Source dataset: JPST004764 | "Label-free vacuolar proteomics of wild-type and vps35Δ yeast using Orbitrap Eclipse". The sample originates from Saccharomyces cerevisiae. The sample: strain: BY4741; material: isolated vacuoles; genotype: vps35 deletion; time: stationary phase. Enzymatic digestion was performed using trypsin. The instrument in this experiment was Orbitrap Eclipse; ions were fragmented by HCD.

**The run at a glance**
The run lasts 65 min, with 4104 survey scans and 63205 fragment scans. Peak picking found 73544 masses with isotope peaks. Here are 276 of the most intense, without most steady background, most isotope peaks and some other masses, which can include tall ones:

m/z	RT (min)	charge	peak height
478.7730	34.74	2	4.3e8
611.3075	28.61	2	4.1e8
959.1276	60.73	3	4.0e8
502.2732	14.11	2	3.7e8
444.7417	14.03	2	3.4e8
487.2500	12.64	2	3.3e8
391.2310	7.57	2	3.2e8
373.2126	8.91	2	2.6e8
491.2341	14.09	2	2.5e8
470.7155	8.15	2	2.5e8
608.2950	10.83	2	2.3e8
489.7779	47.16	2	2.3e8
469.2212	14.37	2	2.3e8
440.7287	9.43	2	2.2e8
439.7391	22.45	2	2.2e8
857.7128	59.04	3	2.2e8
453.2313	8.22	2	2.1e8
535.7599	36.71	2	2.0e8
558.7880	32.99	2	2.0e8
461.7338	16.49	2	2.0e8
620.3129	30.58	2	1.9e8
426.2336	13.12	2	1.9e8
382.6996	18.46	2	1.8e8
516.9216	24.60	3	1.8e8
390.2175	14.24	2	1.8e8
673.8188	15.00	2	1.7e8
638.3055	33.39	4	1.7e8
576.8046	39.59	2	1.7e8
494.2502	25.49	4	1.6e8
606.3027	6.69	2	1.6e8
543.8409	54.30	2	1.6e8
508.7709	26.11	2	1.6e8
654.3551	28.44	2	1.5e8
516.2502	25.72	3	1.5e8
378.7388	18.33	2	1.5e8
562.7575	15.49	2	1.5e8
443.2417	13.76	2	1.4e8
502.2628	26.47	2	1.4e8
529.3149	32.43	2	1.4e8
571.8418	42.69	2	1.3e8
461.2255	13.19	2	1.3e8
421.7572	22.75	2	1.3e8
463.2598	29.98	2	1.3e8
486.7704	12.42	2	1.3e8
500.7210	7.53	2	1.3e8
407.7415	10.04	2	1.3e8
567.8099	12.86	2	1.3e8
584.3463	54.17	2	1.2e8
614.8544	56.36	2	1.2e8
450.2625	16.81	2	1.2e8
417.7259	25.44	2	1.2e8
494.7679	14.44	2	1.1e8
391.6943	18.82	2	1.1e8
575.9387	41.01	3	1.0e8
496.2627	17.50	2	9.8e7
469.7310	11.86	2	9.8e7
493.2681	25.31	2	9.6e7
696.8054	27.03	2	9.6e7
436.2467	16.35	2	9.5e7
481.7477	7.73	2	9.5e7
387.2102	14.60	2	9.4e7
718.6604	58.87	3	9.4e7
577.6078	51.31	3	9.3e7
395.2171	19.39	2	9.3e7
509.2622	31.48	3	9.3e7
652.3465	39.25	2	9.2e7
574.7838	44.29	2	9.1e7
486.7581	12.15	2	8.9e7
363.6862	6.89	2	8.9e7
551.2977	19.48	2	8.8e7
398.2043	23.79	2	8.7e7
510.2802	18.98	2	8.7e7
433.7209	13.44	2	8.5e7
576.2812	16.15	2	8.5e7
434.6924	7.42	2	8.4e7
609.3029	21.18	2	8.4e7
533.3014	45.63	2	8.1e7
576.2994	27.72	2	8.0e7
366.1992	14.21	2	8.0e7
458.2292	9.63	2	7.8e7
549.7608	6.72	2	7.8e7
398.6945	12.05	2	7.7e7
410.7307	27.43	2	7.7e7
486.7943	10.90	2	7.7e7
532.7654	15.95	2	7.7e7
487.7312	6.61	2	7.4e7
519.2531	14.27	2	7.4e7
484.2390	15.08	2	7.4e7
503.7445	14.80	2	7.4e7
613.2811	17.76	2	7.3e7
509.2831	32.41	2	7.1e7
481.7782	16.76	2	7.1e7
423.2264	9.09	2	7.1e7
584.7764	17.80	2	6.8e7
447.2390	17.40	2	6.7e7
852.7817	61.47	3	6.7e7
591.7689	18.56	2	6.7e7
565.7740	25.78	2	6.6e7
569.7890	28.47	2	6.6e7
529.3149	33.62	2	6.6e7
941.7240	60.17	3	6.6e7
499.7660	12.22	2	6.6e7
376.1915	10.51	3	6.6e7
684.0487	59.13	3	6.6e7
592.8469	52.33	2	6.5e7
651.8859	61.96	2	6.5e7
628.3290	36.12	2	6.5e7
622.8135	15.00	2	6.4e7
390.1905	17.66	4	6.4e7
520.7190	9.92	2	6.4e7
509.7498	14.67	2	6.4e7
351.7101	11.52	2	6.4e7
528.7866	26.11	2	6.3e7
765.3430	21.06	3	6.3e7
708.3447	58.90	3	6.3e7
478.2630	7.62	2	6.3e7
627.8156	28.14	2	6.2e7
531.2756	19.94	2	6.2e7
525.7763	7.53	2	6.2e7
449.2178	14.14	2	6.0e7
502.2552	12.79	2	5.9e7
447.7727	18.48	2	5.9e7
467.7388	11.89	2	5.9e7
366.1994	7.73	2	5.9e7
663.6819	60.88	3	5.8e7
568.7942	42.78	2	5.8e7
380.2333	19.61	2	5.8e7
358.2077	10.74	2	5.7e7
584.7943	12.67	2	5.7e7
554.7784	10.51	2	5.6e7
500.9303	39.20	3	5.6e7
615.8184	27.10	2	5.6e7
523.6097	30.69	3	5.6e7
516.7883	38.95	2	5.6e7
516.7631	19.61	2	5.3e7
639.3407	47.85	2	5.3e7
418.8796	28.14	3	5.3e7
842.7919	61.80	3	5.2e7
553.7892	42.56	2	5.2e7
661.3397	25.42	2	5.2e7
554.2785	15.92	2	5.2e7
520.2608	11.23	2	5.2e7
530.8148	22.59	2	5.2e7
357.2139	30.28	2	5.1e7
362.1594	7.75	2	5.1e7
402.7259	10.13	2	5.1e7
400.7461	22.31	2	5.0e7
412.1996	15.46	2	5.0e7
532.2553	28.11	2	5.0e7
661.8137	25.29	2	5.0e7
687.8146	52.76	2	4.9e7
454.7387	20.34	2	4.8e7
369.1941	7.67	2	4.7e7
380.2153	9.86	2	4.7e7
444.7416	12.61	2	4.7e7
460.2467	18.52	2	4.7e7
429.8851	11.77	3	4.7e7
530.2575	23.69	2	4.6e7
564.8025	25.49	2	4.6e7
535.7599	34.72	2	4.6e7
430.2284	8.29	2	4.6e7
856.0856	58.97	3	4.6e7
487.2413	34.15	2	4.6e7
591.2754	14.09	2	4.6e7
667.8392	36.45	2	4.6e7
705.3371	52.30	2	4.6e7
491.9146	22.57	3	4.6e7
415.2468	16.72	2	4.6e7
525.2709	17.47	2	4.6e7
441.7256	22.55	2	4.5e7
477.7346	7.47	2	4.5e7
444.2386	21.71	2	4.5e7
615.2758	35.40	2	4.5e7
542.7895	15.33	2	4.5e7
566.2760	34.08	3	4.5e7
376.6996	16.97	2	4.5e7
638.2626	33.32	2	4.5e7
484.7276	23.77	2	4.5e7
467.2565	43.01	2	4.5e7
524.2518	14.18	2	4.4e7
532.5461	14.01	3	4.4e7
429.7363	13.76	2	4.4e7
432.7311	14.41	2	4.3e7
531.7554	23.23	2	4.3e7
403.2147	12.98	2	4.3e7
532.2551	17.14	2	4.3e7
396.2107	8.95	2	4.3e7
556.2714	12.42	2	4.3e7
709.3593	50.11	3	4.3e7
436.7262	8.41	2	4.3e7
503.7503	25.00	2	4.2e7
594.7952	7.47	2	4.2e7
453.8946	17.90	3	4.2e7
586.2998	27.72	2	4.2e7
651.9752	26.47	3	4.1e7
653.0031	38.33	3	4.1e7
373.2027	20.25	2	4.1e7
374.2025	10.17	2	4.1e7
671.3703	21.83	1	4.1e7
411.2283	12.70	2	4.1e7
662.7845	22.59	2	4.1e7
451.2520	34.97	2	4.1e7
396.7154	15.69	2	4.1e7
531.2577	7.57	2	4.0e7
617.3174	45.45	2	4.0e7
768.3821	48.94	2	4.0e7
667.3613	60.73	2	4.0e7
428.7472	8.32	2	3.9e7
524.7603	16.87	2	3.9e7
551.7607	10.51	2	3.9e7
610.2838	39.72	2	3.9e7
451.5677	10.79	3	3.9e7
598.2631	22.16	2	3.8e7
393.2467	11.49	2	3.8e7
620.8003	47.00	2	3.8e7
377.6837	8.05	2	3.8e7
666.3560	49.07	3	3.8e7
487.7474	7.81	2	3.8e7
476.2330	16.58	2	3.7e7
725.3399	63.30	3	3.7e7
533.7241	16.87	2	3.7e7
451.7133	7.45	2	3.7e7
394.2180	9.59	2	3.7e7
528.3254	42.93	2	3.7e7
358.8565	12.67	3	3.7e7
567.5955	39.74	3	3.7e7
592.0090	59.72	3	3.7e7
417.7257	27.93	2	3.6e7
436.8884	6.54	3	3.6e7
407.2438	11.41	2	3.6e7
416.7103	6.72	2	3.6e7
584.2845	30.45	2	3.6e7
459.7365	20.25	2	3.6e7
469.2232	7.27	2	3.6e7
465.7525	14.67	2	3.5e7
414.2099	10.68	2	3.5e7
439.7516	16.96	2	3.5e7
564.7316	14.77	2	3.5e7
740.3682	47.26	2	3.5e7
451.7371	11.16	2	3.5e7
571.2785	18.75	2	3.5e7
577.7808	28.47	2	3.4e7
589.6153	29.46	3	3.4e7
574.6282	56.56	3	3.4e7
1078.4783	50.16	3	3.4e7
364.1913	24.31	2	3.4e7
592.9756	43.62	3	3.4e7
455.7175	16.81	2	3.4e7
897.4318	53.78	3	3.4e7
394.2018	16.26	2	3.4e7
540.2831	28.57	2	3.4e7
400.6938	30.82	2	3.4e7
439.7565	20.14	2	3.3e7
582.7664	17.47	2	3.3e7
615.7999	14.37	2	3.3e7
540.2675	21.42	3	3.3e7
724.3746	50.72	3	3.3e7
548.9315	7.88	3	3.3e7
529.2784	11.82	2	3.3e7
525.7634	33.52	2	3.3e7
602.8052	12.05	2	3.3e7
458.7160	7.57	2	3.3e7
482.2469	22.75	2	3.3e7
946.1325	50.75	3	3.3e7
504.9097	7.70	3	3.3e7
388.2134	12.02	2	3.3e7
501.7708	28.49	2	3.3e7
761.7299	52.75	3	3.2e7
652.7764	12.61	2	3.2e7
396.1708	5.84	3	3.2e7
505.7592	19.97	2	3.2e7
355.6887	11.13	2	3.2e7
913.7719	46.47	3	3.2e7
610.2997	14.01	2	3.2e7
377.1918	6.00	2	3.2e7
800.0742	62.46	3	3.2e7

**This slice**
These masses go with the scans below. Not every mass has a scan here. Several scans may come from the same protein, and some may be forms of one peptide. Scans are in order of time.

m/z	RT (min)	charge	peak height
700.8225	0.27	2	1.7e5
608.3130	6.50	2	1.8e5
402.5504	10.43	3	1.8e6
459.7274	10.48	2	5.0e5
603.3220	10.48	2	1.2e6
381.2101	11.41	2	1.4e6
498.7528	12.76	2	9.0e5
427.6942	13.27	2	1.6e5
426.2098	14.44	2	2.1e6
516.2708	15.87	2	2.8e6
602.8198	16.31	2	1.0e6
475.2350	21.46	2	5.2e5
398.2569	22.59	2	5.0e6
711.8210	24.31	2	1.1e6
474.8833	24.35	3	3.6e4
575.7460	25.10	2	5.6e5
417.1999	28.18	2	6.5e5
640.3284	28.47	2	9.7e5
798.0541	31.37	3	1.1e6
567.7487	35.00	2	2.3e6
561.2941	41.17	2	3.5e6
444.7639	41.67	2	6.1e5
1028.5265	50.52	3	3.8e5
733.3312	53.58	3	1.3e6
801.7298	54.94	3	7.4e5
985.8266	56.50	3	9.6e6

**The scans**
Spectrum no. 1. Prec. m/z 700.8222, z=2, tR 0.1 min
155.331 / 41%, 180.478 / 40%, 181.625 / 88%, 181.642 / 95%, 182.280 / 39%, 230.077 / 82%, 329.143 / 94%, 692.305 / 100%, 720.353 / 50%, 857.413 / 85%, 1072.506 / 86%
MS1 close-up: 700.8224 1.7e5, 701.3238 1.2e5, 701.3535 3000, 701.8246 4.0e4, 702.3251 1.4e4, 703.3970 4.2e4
Peak labels: 720.353 -> y7, 857.413 -> y8, 1072.506 -> y10, 230.077 -> b2, 329.143 -> b3, 692.305 -> p-17^2
Candidate peptides:
- NDVNTHNEGSSVK - strong
Protein: 1-acyl-sn-glycerol-3-phosphate acyltransferase (SLC1, P33333)

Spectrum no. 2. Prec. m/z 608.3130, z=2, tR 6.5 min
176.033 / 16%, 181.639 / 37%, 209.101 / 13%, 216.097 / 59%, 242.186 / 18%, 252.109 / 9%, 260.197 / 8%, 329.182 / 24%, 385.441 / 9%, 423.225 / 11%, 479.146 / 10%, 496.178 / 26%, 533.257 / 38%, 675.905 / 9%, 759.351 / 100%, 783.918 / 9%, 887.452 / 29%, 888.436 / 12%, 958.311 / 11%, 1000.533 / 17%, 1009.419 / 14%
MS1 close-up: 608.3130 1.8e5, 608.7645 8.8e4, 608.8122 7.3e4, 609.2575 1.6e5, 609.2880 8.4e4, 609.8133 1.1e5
Peak labels: 533.257 -> y5, 759.351 -> y7, 887.452 -> y8, 1000.533 -> y9, 216.097 -> b2, 329.182 -> b3, 242.186 -> internal LK
Candidate peptides:
- SQLKPEPSSDK - strong
Protein: UBX domain-containing protein 3 (UBX3, Q12229)

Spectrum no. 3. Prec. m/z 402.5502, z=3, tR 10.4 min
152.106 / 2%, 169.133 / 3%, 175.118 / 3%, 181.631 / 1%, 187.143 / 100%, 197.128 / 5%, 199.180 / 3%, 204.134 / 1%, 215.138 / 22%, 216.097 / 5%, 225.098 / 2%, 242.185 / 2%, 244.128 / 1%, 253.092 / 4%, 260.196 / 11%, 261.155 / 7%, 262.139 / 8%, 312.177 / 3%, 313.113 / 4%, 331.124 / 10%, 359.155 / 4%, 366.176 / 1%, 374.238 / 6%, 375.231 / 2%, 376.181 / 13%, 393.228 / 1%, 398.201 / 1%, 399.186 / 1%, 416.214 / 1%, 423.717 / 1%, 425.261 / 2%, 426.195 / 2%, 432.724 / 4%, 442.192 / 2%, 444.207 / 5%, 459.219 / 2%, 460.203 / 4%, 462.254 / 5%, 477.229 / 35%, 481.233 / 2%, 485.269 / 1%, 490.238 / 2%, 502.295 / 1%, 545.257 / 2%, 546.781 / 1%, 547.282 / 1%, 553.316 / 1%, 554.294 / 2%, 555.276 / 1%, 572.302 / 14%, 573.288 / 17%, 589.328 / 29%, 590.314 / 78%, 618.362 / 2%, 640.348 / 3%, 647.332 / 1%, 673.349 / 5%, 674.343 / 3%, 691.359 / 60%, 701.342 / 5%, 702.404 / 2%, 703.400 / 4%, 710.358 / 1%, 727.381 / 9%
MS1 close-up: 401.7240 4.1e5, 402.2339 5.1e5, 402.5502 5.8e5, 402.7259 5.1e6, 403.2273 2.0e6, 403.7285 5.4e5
Peak labels: 175.118 -> y1, 312.177 -> y2, 425.261 -> y3, 553.316 -> y4, 640.348 -> y5, 727.381 -> y6, 432.724 -> y7^2, 490.238 -> y8^2, 546.781 -> y9^2, 710.358 -> y6-17, 423.717 -> y7-18^2, 481.233 -> y8-18^2, 199.180 -> a2, 547.282 -> y9^2 13C
Candidate peptides:
- LLDHSSQLHR - strong
Protein: UBX domain-containing protein 3 (UBX3, Q12229)

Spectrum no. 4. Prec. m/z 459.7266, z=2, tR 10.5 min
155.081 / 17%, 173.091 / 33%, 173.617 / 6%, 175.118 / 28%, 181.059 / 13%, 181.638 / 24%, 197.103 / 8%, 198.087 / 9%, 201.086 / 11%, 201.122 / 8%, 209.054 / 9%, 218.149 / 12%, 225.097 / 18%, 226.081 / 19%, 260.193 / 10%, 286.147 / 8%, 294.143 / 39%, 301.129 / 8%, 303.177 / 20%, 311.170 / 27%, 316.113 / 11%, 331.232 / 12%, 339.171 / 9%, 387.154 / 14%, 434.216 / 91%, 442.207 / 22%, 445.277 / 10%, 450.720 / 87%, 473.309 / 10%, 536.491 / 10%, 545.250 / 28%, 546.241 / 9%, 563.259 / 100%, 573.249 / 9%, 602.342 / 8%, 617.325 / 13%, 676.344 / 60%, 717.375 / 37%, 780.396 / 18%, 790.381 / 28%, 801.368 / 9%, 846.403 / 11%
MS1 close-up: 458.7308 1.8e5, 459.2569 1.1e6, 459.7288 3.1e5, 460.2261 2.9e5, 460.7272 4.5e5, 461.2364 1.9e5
Peak labels: 175.118 -> y1, 303.177 -> y2, 434.216 -> y3, 563.259 -> y4, 676.344 -> y5, 790.381 -> y6, 286.147 -> y2-17, 545.250 -> y4-18, 225.097 -> b2-18, 226.081 -> b2-17, 450.720 -> p-18^2
Candidate peptides:
- QNIEMQR - very strong
Protein: UBX domain-containing protein 3 (UBX3, Q12229)
Probably co-isolated: AEDEAALAK/2 at m/z 459.23, with 201.086 -> b2, 218.149 -> y2, 316.113 -> b3, 331.232 -> y3, 473.309 -> y5, 717.375 -> y7

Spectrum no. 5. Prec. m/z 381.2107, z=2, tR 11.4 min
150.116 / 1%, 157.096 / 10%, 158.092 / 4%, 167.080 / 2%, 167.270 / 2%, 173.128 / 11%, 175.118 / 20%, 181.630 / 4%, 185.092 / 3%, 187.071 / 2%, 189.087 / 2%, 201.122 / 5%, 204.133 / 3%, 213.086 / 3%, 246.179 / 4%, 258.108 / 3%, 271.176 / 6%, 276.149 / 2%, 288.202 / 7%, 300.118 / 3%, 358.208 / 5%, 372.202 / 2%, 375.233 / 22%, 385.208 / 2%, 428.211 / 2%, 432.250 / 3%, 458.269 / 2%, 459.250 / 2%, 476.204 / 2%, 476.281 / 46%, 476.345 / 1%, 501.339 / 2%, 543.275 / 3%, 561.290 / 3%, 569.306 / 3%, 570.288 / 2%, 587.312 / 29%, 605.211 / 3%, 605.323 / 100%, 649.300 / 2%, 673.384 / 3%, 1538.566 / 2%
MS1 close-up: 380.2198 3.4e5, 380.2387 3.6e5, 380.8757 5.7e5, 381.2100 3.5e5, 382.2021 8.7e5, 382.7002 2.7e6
Peak labels: -
Candidate peptides: unknown

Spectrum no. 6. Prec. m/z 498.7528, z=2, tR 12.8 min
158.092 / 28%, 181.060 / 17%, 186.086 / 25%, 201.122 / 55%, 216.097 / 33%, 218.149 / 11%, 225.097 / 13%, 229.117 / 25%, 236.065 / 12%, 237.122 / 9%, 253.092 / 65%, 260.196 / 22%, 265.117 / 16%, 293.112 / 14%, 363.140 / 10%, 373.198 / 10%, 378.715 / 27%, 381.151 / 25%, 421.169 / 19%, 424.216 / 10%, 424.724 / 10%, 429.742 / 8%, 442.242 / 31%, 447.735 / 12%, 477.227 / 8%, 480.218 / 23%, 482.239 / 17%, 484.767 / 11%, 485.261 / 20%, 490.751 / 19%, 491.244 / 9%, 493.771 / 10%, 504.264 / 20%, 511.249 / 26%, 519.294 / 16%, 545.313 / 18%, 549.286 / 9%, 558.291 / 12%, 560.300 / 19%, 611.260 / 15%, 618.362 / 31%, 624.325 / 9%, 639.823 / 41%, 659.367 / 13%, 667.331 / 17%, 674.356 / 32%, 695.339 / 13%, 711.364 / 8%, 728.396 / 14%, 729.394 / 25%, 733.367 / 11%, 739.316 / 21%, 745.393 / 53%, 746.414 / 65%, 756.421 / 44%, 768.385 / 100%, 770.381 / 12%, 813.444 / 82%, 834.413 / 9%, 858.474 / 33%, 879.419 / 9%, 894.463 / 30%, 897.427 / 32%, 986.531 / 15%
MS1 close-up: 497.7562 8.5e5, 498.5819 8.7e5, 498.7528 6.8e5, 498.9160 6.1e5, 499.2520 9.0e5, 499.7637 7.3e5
Peak labels: 424.216 -> y3, 511.249 -> y4, 711.364 -> y6, 768.385 -> y7, 897.427 -> y8, 229.117 -> b2, 879.419 -> y8-18, 201.122 -> a2
Candidate peptides:
- VEGSISNYK - very strong
Protein: UBX domain-containing protein 3 (UBX3, Q12229)
Probably co-isolated: SQYEQLAEQNRK/3 at m/z 498.58, with 216.097 -> b2, 545.313 -> y4, 674.356 -> y5, 745.393 -> y6, 858.474 -> y7, 986.531 -> y8

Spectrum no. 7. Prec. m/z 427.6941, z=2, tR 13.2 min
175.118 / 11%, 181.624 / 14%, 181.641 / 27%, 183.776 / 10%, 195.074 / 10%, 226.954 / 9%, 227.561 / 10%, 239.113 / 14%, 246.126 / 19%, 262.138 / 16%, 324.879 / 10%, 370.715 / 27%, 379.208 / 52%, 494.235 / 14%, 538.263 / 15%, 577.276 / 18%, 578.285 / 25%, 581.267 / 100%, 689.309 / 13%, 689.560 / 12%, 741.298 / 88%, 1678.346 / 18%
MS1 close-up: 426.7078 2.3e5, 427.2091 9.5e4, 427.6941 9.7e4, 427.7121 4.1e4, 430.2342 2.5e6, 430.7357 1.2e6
Peak labels: 175.118 -> y1, 379.208 -> y3, 494.235 -> y4, 581.267 -> y5, 741.298 -> y6, 246.126 -> a2
Candidate peptides:
- IC[+57.0215]SDGFR - very strong
Protein: Flippase kinase 1 (FPK1, P53739) (or a close relative)

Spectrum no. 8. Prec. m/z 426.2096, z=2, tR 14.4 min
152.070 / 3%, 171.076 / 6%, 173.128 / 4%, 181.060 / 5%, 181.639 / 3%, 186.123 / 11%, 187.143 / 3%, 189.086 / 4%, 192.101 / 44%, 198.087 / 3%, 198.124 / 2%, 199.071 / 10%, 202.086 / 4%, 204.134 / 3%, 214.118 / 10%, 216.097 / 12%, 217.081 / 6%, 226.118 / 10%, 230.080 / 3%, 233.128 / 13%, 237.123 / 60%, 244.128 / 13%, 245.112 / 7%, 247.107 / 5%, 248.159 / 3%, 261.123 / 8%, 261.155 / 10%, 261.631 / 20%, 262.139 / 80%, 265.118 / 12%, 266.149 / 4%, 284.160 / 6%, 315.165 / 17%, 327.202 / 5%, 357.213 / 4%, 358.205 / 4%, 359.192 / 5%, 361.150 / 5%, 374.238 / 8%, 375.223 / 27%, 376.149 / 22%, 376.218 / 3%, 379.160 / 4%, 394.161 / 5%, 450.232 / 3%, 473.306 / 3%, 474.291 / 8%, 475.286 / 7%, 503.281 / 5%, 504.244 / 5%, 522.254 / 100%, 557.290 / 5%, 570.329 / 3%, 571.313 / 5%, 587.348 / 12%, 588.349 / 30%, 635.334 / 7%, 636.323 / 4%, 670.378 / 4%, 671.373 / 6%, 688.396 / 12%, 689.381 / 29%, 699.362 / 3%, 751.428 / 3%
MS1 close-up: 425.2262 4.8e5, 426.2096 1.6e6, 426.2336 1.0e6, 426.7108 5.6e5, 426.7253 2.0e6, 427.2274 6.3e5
Peak labels: -
Candidate peptides: unassigned
A peptide near this m/z would explain some peaks: YTNVLNK/2 at m/z 426.23, with 261.155 -> y2, 265.118 -> b2, 374.238 -> y3, 379.160 -> b3, 473.306 -> y4, 587.348 -> y5, 688.396 -> y6

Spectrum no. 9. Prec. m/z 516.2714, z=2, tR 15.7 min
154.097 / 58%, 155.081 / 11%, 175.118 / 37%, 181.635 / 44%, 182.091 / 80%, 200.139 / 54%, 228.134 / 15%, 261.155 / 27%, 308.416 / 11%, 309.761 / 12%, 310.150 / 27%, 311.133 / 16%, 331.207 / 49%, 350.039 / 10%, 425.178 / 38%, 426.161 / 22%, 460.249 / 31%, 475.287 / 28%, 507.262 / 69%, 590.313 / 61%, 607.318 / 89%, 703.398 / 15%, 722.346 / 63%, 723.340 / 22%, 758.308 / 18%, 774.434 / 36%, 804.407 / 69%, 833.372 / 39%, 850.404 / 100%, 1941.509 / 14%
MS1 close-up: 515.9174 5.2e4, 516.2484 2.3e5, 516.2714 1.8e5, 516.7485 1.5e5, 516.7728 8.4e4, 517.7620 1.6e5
Peak labels: 261.155 -> y2, 475.287 -> y4, 590.313 -> y5, 703.398 -> y6, 774.434 -> y7, 311.133 -> b3-18, 507.262 -> p-18^2
Candidate peptides:
- QEAIDTLNK - strong
Protein: 1-acyl-sn-glycerol-3-phosphate acyltransferase (SLC1, P33333)

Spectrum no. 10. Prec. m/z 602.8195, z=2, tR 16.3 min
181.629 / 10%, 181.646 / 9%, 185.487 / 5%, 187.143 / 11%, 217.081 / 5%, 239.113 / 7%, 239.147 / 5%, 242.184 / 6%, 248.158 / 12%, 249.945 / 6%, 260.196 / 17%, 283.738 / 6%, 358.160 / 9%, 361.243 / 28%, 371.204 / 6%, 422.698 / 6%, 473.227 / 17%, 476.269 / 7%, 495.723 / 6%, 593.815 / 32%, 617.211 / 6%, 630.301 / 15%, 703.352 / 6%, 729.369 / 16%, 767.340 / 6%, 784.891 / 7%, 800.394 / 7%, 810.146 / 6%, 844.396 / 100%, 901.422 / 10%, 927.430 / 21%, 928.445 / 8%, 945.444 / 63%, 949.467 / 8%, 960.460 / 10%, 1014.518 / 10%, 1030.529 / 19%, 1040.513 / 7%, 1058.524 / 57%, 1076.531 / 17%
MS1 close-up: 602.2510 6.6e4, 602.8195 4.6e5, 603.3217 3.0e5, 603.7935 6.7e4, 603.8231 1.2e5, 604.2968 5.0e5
Peak labels: 260.196 -> y2, 361.243 -> y3, 476.269 -> y4, 949.467 -> y8, 371.204 -> b3, 630.301 -> b5, 729.369 -> b6, 844.396 -> b7, 422.698 -> b7^2, 945.444 -> b8, 473.227 -> b8^2, 1058.524 -> b9, 242.184 -> y2-18, 239.147 -> b2-17, 927.430 -> b8-18, 1040.513 -> b9-18, 1030.529 -> a9, 593.815 -> p-18^2, 217.081 -> internal DT
Candidate peptides:
- VRDQMVDTLK - very strong
Protein: 1-acyl-sn-glycerol-3-phosphate acyltransferase (SLC1, P33333)

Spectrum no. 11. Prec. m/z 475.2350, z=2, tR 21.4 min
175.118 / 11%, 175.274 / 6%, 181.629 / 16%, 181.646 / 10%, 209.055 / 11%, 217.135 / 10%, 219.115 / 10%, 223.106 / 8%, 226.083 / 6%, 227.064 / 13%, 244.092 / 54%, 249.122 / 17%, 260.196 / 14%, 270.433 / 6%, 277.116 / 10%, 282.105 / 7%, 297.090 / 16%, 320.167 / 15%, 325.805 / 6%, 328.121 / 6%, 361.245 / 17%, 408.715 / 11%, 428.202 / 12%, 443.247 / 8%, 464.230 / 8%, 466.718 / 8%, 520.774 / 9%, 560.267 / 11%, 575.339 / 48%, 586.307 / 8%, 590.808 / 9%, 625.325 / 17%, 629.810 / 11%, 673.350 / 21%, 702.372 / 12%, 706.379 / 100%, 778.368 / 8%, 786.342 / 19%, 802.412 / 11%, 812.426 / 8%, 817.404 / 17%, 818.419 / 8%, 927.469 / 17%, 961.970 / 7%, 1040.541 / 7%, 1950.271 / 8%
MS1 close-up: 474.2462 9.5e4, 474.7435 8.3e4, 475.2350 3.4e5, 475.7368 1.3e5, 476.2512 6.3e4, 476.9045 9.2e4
Peak labels: 260.196 -> y2, 361.245 -> y3, 575.339 -> y5, 706.379 -> y6, 244.092 -> b2, 817.404 -> y7-17, 408.715 -> y7-18^2, 226.083 -> b2-18, 227.064 -> b2-17, 466.718 -> p-17^2
Candidate peptides:
- DQMVDTLK - strong
Protein: 1-acyl-sn-glycerol-3-phosphate acyltransferase (SLC1, P33333)

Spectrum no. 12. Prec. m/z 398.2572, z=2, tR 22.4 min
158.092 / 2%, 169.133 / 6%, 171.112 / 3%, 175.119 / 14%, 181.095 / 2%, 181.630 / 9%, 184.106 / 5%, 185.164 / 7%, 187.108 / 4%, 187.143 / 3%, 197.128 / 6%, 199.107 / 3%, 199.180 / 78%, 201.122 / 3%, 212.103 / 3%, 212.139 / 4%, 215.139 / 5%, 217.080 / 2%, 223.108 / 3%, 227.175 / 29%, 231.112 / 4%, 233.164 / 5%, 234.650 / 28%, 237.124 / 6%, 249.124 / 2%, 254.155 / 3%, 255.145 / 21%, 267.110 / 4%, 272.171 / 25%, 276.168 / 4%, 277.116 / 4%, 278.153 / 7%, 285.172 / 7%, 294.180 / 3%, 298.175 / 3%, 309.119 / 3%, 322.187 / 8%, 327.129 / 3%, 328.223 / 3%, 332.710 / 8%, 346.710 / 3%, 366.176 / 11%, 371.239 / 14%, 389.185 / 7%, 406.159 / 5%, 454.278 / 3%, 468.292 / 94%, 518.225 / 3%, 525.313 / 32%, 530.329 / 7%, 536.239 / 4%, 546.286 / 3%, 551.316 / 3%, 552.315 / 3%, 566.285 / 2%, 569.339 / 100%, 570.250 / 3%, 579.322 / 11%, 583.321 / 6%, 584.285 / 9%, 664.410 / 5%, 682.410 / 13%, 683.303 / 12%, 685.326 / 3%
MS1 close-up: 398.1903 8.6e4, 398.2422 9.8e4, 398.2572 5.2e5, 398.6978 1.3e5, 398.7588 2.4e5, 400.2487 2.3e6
Peak labels: 175.119 -> y1, 272.171 -> y2, 371.239 -> y3, 468.292 -> y4, 234.650 -> y4^2, 569.339 -> y5, 285.172 -> y5^2, 227.175 -> b2, 328.223 -> b3, 158.092 -> y1-17, 255.145 -> y2-17, 552.315 -> y5-17, 276.168 -> y5-18^2, 664.410 -> y6-18, 332.710 -> y6-18^2, 199.180 -> a2, 169.133 -> internal PV-28, 171.112 -> internal TP-28, 181.095 -> internal TP-18, 187.143 -> internal IT-28, 197.128 -> internal PV, 199.107 -> internal TP, 215.139 -> internal IT, 294.180 -> internal PVP, 298.175 -> internal TPV
Candidate peptides:
- LITPVPR - moderate
Protein: UBX domain-containing protein 3 (UBX3, Q12229), if the peptide is right

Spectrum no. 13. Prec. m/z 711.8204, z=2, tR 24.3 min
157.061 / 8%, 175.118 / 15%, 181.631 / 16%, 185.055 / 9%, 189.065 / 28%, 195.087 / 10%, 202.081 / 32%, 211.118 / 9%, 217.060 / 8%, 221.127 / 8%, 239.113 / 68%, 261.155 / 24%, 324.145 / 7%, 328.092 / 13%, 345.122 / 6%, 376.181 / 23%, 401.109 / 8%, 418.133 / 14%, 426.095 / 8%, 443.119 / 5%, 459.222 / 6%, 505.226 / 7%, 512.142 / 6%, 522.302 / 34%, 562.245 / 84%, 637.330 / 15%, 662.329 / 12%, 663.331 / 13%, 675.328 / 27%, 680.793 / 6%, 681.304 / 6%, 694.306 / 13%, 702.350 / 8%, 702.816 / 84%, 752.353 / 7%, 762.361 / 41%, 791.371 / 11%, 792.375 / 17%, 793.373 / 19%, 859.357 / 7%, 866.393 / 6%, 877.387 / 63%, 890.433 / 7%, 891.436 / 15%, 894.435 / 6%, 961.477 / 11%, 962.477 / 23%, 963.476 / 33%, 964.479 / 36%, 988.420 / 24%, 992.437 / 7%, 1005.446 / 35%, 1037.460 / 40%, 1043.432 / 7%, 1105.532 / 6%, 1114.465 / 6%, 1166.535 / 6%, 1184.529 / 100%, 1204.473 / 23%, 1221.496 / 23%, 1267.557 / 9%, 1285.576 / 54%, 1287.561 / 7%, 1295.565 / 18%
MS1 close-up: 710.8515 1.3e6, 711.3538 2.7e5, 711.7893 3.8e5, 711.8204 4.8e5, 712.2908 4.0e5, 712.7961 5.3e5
Peak labels: 175.118 -> y1, 522.302 -> y4, 637.330 -> y5, 752.353 -> y6, 866.393 -> y7, 1037.460 -> y9, 1184.529 -> y10, 1285.576 -> y11, 239.113 -> b2, 1267.557 -> y11-18, 211.118 -> a2, 702.816 -> p-18^2
Candidate peptides:
- HTFGNNDDSFIR - very strong
Protein: UBX domain-containing protein 3 (UBX3, Q12229)

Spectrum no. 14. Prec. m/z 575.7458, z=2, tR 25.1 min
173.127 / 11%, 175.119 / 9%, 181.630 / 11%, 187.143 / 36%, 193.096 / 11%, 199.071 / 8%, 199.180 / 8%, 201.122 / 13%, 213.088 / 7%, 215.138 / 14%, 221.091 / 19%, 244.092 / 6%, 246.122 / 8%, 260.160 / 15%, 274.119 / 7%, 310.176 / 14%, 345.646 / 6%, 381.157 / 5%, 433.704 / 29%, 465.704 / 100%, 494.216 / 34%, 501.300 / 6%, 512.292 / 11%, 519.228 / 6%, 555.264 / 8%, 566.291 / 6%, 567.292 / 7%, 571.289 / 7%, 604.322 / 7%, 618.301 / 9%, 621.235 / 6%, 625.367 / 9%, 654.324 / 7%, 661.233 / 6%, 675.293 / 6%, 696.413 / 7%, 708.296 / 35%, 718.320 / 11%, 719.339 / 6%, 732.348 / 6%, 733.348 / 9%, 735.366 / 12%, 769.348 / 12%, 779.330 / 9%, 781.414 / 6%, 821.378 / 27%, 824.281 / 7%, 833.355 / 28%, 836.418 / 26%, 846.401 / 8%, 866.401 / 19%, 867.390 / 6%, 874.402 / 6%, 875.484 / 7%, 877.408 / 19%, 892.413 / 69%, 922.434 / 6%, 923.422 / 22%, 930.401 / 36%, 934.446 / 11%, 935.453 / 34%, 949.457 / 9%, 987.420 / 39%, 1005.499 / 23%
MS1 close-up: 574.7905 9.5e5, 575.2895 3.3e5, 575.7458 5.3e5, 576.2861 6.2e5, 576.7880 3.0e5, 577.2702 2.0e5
Peak labels: 310.176 -> y2, 571.289 -> y4, 718.320 -> y5, 833.355 -> y6, 930.401 -> y7, 465.704 -> y7^2, 987.420 -> y8, 494.216 -> y8^2, 221.091 -> b2, 654.324 -> y5-64, 769.348 -> y6-64, 866.401 -> y7-64, 433.704 -> y7-64^2, 923.422 -> y8-64, 824.281 -> b7-17, 193.096 -> a2, 621.235 -> internal PDM[+15.9949]NF
Candidate peptides:
- YGPDM[+15.9949]NFYK - very strong
Protein: ER-localized J domain-containing protein 5 (ERJ5, P43613)

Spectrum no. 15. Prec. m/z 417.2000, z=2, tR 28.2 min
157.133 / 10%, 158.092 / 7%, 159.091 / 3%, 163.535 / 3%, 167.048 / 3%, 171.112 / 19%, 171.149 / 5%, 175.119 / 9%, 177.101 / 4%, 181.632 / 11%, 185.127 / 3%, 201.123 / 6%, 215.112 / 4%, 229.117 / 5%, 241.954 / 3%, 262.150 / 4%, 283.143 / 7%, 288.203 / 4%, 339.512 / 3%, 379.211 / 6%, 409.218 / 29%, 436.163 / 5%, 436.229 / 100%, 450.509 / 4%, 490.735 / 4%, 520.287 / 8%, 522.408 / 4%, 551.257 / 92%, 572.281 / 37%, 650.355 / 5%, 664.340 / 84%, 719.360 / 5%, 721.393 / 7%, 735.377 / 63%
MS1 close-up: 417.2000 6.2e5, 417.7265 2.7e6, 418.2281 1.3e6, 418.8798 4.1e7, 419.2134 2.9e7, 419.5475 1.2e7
Peak labels: 175.119 -> y1, 262.150 -> y2, 409.218 -> y3, 572.281 -> y4, 158.092 -> y1-17
Candidate peptides:
- GGFYFSR - very strong
Protein: ER-localized J domain-containing protein 5 (ERJ5, P43613)

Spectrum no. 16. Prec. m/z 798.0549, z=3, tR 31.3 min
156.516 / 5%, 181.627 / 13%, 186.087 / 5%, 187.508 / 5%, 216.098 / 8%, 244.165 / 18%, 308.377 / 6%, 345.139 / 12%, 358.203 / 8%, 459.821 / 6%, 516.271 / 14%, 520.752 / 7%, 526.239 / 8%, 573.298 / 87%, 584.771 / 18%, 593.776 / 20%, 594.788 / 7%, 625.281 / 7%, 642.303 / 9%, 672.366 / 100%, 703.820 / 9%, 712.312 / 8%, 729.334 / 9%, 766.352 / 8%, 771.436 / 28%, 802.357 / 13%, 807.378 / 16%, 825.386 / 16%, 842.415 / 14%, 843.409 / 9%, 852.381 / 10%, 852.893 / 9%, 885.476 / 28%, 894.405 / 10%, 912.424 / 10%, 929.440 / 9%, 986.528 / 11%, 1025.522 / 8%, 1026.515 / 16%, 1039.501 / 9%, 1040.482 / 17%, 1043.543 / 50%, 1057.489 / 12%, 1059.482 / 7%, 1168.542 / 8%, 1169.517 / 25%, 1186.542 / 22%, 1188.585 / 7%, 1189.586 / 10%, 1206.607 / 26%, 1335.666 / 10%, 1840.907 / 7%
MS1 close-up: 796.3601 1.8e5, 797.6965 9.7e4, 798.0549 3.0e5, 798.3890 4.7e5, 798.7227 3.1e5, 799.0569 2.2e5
Peak labels: 244.165 -> y2, 358.203 -> y3, 516.271 -> y5, 573.298 -> y6, 672.366 -> y7, 771.436 -> y8, 885.476 -> y9, 986.528 -> y10, 1043.543 -> y11, 1206.607 -> y12, 1335.666 -> y13, 186.087 -> b2, 642.303 -> b6, 729.334 -> b7, 842.415 -> b8, 929.440 -> b9, 1057.489 -> b10, 1186.542 -> b11, 593.776 -> b11^2, 703.820 -> b13^2, 1025.522 -> y11-18, 1026.515 -> y11-17, 1188.585 -> y12-18, 1189.586 -> y12-17, 625.281 -> b6-17, 712.312 -> b7-17, 825.386 -> b8-17, 912.424 -> b9-17, 1039.501 -> b10-18, 1040.482 -> b10-17, 1168.542 -> b11-18, 1169.517 -> b11-17, 584.771 -> b11-18^2, 802.357 -> b15-18^2, 852.381 -> b16-17^2, 216.098 -> internal SQ, 345.139 -> internal SQE
Candidate peptides:
- QGTFHASISQEYGTNVVGGTNPK - very strong
Protein: Succinate--CoA ligase [ADP-forming] subunit alpha, mitochondrial (LSC1, P53598)

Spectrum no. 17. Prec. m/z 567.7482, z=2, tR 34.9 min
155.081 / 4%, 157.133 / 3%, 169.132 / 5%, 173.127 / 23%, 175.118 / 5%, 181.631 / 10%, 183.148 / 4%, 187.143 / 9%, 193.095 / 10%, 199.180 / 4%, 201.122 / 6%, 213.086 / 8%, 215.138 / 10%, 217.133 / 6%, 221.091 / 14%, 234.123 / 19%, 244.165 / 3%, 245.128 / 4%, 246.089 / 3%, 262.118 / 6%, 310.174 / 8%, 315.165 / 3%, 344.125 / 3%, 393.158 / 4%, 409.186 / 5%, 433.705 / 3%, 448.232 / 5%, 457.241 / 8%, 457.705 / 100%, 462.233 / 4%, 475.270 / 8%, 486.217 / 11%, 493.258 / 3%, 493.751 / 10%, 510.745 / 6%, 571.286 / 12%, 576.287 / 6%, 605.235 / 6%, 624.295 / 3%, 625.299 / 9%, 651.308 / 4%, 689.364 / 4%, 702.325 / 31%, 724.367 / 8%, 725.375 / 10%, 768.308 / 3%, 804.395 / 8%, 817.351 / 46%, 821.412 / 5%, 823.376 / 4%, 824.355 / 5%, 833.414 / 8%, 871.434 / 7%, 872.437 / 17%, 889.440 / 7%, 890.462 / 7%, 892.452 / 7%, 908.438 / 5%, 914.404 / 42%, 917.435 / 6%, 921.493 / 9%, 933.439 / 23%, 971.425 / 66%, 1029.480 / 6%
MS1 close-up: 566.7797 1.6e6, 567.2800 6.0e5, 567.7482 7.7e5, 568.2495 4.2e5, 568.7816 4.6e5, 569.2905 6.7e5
Against scan 14, this peptide measures about 16.00 Da lighter. Recurring here: scan 14's b2, y2 and y4. Moved by the same mass, divided by the ion's charge: that scan's y5 to 702.325, y6 to 817.351, y7 to 914.404, y7^2 to 457.705, y8 to 971.425.
Peak labels: 310.174 -> y2, 457.241 -> y3, 571.286 -> y4, 702.325 -> y5, 817.351 -> y6, 914.404 -> y7, 457.705 -> y7^2, 971.425 -> y8, 486.217 -> y8^2, 221.091 -> b2, 193.095 -> a2, 155.081 -> internal GP, 213.086 -> internal PD, 234.123 -> internal NF-28, 246.089 -> internal MN, 262.118 -> internal NF, 344.125 -> internal PDM, 393.158 -> internal MNF, 605.235 -> internal PDMNF
Candidate peptides:
- YGPDMNFYK - very strong
Protein: ER-localized J domain-containing protein 5 (ERJ5, P43613)

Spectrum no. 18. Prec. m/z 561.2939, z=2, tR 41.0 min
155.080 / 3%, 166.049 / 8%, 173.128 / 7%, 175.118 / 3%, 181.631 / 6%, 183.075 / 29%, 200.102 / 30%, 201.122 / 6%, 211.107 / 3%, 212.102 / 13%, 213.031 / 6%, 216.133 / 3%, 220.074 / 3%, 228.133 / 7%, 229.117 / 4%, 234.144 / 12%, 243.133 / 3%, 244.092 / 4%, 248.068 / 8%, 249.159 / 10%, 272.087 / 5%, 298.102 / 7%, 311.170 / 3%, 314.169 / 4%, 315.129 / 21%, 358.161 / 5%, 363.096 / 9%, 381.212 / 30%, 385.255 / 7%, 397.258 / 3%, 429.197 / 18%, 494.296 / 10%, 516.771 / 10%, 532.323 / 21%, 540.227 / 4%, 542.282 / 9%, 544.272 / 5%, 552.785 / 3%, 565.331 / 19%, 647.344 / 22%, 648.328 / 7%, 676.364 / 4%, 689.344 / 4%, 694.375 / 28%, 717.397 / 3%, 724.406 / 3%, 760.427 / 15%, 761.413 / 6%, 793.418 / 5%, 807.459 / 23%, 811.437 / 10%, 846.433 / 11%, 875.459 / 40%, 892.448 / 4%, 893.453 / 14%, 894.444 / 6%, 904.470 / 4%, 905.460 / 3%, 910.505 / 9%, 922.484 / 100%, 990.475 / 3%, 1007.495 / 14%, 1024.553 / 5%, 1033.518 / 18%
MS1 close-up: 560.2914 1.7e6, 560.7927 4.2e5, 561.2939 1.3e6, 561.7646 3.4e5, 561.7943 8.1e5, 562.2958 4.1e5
Peak labels: 234.144 -> y2, 381.212 -> y3, 494.296 -> y4, 565.331 -> y5, 694.375 -> y6, 807.459 -> y7, 922.484 -> y8, 200.102 -> b2, 315.129 -> b3, 216.133 -> y2-18, 676.364 -> y6-18, 904.470 -> y8-18, 905.460 -> y8-17, 1033.518 -> y9-17, 516.771 -> y9-18^2, 183.075 -> b2-17, 298.102 -> b3-17, 540.227 -> b5-17, 552.785 -> p-17^2, 201.122 -> internal DL-28, 229.117 -> internal DL, 243.133 -> internal LE, 244.092 -> internal QD, 314.169 -> internal LEA, 358.161 -> internal DLE, 429.197 -> internal DLEA
Candidate peptides:
- AQDLEAIFSK - very strong
Protein: UBX domain-containing protein 3 (UBX3, Q12229)
Probably co-isolated: SC[+57.0215]DLDFPLR/2 at m/z 561.76, with 175.118 -> y1, 248.068 -> b2, 363.096 -> b3, 385.255 -> y3, 532.323 -> y4, 647.344 -> y5, 760.427 -> y6, 875.459 -> y7

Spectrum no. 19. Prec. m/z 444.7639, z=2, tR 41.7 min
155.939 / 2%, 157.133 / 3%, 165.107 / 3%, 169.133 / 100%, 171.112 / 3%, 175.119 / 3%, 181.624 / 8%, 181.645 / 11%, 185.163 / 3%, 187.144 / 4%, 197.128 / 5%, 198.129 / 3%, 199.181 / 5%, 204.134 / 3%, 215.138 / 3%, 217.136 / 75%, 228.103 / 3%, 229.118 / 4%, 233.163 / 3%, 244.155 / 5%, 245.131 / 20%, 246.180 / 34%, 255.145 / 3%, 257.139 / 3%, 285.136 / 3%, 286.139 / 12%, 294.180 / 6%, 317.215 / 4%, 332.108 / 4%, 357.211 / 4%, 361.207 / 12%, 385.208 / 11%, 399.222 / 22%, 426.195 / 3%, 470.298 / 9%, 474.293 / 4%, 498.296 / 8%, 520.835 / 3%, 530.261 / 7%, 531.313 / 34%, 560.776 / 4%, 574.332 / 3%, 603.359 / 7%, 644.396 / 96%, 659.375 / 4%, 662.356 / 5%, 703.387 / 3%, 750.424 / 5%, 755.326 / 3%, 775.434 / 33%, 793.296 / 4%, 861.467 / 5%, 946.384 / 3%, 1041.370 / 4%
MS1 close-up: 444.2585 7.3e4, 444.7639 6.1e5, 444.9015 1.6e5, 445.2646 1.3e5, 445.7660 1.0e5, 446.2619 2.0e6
Peak labels: 246.180 -> y2, 361.207 -> y3, 474.293 -> y4, 531.313 -> y5, 644.396 -> y6, 775.434 -> y7, 245.131 -> b2, 217.136 -> a2, 171.112 -> internal LG, 229.118 -> internal LD, 286.139 -> internal GLD, 385.208 -> internal GLDV, 399.222 -> internal LGLD
Candidate peptides:
- LMLGLDVK - very strong
Protein: 1-acyl-sn-glycerol-3-phosphate acyltransferase (SLC1, P33333)

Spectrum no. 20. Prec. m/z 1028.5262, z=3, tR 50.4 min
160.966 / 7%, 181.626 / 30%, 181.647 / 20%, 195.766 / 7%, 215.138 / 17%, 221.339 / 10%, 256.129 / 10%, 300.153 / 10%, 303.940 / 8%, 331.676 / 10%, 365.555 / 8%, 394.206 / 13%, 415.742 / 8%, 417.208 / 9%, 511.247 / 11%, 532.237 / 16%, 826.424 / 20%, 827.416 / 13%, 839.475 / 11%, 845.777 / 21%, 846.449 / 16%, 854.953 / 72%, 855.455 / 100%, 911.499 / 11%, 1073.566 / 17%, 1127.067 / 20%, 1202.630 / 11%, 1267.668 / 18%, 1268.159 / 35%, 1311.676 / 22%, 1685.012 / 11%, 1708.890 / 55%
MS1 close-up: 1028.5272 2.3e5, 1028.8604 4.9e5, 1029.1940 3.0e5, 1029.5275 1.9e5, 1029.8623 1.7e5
Peak labels: 839.475 -> y7, 1073.566 -> y9, 1202.630 -> y10, 1708.890 -> y15, 854.953 -> y15^2, 911.499 -> y16^2, 1127.067 -> y20^2, 1267.668 -> y23^2, 300.153 -> b3, 846.449 -> y15-17^2, 532.237 -> b5-18, 215.138 -> a2, 256.129 -> internal SPA, 394.206 -> internal PPQA, 511.247 -> internal PAIND, 855.455 -> y15^2 13C
Candidate peptides:
- EIGYSPAINDTTLPPQAIEYAALQHDKK - strong
Protein: 1-acyl-sn-glycerol-3-phosphate acyltransferase (SLC1, P33333)

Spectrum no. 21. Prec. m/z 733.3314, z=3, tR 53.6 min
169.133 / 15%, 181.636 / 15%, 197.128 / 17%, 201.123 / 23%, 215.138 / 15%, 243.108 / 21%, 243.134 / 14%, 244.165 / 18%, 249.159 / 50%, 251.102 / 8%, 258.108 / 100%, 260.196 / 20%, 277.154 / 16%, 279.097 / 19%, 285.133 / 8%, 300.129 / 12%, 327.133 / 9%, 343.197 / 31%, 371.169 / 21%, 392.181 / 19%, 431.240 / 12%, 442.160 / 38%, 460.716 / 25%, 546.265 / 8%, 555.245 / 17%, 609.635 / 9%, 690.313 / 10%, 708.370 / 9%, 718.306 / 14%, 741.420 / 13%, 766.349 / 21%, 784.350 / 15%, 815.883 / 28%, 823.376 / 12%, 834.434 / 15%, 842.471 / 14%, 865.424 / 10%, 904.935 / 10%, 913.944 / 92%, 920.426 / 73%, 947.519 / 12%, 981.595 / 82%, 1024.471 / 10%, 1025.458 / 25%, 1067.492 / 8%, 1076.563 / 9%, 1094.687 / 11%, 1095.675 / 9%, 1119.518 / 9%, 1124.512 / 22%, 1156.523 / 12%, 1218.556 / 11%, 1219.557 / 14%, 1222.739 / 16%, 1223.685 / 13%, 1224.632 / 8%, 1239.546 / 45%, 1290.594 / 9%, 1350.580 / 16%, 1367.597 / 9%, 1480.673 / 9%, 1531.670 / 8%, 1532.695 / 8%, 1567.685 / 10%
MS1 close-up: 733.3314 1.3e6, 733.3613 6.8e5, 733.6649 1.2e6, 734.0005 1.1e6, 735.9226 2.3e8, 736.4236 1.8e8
Peak labels: 431.240 -> y3, 546.265 -> y4, 823.376 -> y6, 920.426 -> y7, 460.716 -> y7^2, 1067.492 -> y8, 1124.512 -> y9, 1239.546 -> y10, 1367.597 -> y11, 1480.673 -> y12, 277.154 -> b2, 392.181 -> b3, 555.245 -> b4, 718.306 -> b5, 1350.580 -> y11-17, 249.159 -> a2, 690.313 -> a5, 442.160 -> internal YDY
Candidate peptides:
- IYDYYLQN[+0.9840]GFPNYDFHK - very strong
Protein: ER-localized J domain-containing protein 5 (ERJ5, P43613)

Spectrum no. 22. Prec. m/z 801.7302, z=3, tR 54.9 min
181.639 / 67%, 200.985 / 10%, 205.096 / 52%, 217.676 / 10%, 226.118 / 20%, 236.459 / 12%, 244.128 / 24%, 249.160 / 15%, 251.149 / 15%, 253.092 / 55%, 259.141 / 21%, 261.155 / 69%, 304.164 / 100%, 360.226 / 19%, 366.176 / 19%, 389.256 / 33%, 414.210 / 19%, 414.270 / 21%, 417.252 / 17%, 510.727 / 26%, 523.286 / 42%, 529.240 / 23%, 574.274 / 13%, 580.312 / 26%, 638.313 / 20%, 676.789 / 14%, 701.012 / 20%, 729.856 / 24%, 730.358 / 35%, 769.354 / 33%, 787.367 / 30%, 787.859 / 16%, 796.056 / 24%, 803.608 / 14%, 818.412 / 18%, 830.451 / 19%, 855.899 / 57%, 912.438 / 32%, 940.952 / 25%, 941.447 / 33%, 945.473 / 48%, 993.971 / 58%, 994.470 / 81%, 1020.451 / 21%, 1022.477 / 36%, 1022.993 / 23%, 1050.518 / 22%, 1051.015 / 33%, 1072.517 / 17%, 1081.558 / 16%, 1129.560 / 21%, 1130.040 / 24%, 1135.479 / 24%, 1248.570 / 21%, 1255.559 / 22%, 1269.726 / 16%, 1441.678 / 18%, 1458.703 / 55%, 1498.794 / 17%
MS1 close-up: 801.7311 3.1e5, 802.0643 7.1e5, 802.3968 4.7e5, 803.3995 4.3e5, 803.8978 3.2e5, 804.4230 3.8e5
Peak labels: 261.155 -> y2, 360.226 -> y3, 523.286 -> y4, 638.313 -> y5, 769.354 -> y6, 1020.451 -> y8, 510.727 -> y8^2, 1135.479 -> y9, 1248.570 -> y10, 1458.703 -> y12, 729.856 -> y12^2, 787.367 -> y13^2, 855.899 -> y14^2, 912.438 -> y15^2, 993.971 -> y16^2, 1050.518 -> y17^2, 205.096 -> b2, 304.164 -> b3, 417.252 -> b4, 580.312 -> b5, 830.451 -> b7, 945.473 -> b8, 940.952 -> b16^2, 1022.477 -> b17^2, 244.128 -> y2-17, 1441.678 -> y12-17, 389.256 -> a4, 796.056 -> p-17^3, 251.149 -> internal LH, 253.092 -> internal HD, 366.176 -> internal LHD, 414.210 -> internal YLH, 529.240 -> internal YLHD, 730.358 -> y12^2 13C, 941.447 -> b16^2 13C, 994.470 -> y16^2 13C, 1051.015 -> y17^2 13C
Candidate peptides:
- FGVIYLHDPLLDNHMDYVNK - very strong
Protein: UBX domain-containing protein 3 (UBX3, Q12229)

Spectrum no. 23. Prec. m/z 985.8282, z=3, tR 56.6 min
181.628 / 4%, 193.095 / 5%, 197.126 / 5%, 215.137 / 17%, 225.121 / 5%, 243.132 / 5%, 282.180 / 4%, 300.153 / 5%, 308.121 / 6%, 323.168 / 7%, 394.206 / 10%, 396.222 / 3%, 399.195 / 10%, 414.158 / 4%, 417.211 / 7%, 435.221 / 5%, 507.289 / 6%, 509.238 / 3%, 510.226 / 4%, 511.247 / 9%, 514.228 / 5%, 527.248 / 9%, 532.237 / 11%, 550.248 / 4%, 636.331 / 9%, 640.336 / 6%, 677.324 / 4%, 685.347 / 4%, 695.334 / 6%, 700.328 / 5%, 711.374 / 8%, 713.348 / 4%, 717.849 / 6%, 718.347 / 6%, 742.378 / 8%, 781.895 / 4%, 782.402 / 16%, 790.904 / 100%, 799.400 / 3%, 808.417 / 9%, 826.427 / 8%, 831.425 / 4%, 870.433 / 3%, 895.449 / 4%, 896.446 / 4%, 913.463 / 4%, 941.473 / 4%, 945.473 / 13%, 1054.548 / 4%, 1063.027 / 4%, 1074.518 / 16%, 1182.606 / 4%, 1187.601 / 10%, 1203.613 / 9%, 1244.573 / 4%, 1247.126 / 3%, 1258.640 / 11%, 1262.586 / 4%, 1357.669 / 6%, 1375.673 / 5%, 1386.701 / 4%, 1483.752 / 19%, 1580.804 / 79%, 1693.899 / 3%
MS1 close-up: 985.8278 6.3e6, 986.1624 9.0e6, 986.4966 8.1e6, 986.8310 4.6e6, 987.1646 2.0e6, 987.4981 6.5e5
Compared with scan 20, this peptide measures about 128.09 Da lighter. The peaks in common include that scan's b3. Moved by the same mass, divided by the ion's charge: that scan's y7 to 711.374 (y6 here), y10 to 1074.518 (y9 here), y15 to 1580.804 (y14 here), y15^2 to 790.904 (y14^2 here), y20^2 to 1063.027 (y19^2 here).
Peak labels: 399.195 -> y3, 527.248 -> y4, 640.336 -> y5, 711.374 -> y6, 782.402 -> y7, 1074.518 -> y9, 1187.601 -> y10, 1258.640 -> y11, 1386.701 -> y12, 1483.752 -> y13, 742.378 -> y13^2, 1580.804 -> y14, 790.904 -> y14^2, 1693.899 -> y15, 1063.027 -> y19^2, 1203.613 -> y22^2, 1247.126 -> y23^2, 243.132 -> b2, 300.153 -> b3, 550.248 -> b5, 718.347 -> b7, 831.425 -> b8, 945.473 -> b9, 1262.586 -> b12, 1375.673 -> b13, 509.238 -> y4-18, 510.226 -> y4-17, 685.347 -> y12-17^2, 781.895 -> y14-18^2, 225.121 -> b2-18, 532.237 -> b5-18, 700.328 -> b7-18, 1244.573 -> b12-18, 1357.669 -> b13-18, 215.137 -> a2, 282.180 -> internal PAI, 308.121 -> internal GYS, 323.168 -> internal PPQ, 394.206 -> internal PPQA, 396.222 -> internal PAIN, 507.289 -> internal PPQAI, 511.247 -> internal PAIND, 636.331 -> internal PPQAIE
Candidate peptides:
- EIGYSPAINDTTLPPQAIEYAALQHDK - very strong
Protein: 1-acyl-sn-glycerol-3-phosphate acyltransferase (SLC1, P33333)

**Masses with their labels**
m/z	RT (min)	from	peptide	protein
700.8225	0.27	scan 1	NDVNTHNEGSSVK	SLC1
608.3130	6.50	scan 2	SQLKPEPSSDK	UBX3
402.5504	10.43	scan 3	LLDHSSQLHR	UBX3
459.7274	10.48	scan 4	QNIEMQR	UBX3
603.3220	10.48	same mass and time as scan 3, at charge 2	LLDHSSQLHR	UBX3
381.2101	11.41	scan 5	unknown	-
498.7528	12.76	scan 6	VEGSISNYK	UBX3
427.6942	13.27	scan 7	IC[+57.0215]SDGFR	FPK1 (or a close relative)
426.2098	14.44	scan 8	unknown	-
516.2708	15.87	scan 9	QEAIDTLNK	SLC1
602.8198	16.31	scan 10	VRDQMVDTLK	SLC1
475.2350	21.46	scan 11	DQMVDTLK	SLC1
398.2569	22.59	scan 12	LITPVPR (uncertain)	UBX3, if the peptide is right
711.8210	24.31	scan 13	HTFGNNDDSFIR	UBX3
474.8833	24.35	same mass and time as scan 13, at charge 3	HTFGNNDDSFIR	UBX3
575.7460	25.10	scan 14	YGPDM[+15.9949]NFYK	ERJ5
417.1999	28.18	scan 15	GGFYFSR	ERJ5
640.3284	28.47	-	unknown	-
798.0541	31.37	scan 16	QGTFHASISQEYGTNVVGGTNPK	LSC1
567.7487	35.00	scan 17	YGPDMNFYK	ERJ5
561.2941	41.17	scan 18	AQDLEAIFSK	UBX3
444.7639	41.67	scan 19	LMLGLDVK	SLC1
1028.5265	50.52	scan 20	EIGYSPAINDTTLPPQAIEYAALQHDKK	SLC1
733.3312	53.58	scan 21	IYDYYLQN[+0.9840]GFPNYDFHK	ERJ5
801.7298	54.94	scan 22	FGVIYLHDPLLDNHMDYVNK	UBX3
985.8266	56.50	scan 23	EIGYSPAINDTTLPPQAIEYAALQHDK	SLC1

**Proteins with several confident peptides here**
- Scans 1, 9, 10, 11, 19, 20 and 23: 7 peptides of 1-acyl-sn-glycerol-3-phosphate acyltransferase (SLC1, P33333). These scans cover residues 57-64, 131-139, 234-271 and 288-300 of its 303 residues.
- Scans 2, 3, 4, 6, 13, 18 and 22: 7 peptides of UBX domain-containing protein 3 (UBX3, Q12229). These scans cover residues 6-17, 98-107, 182-201, 261-279, 292-298 and 348-358 of its 455 residues. Scan 12 may belong here too.
- Scans 14, 15, 17 and 21: 3 peptides of ER-localized J domain-containing protein 5 (ERJ5, P43613). These scans cover residues 39-47 and 103-126 of its 295 residues.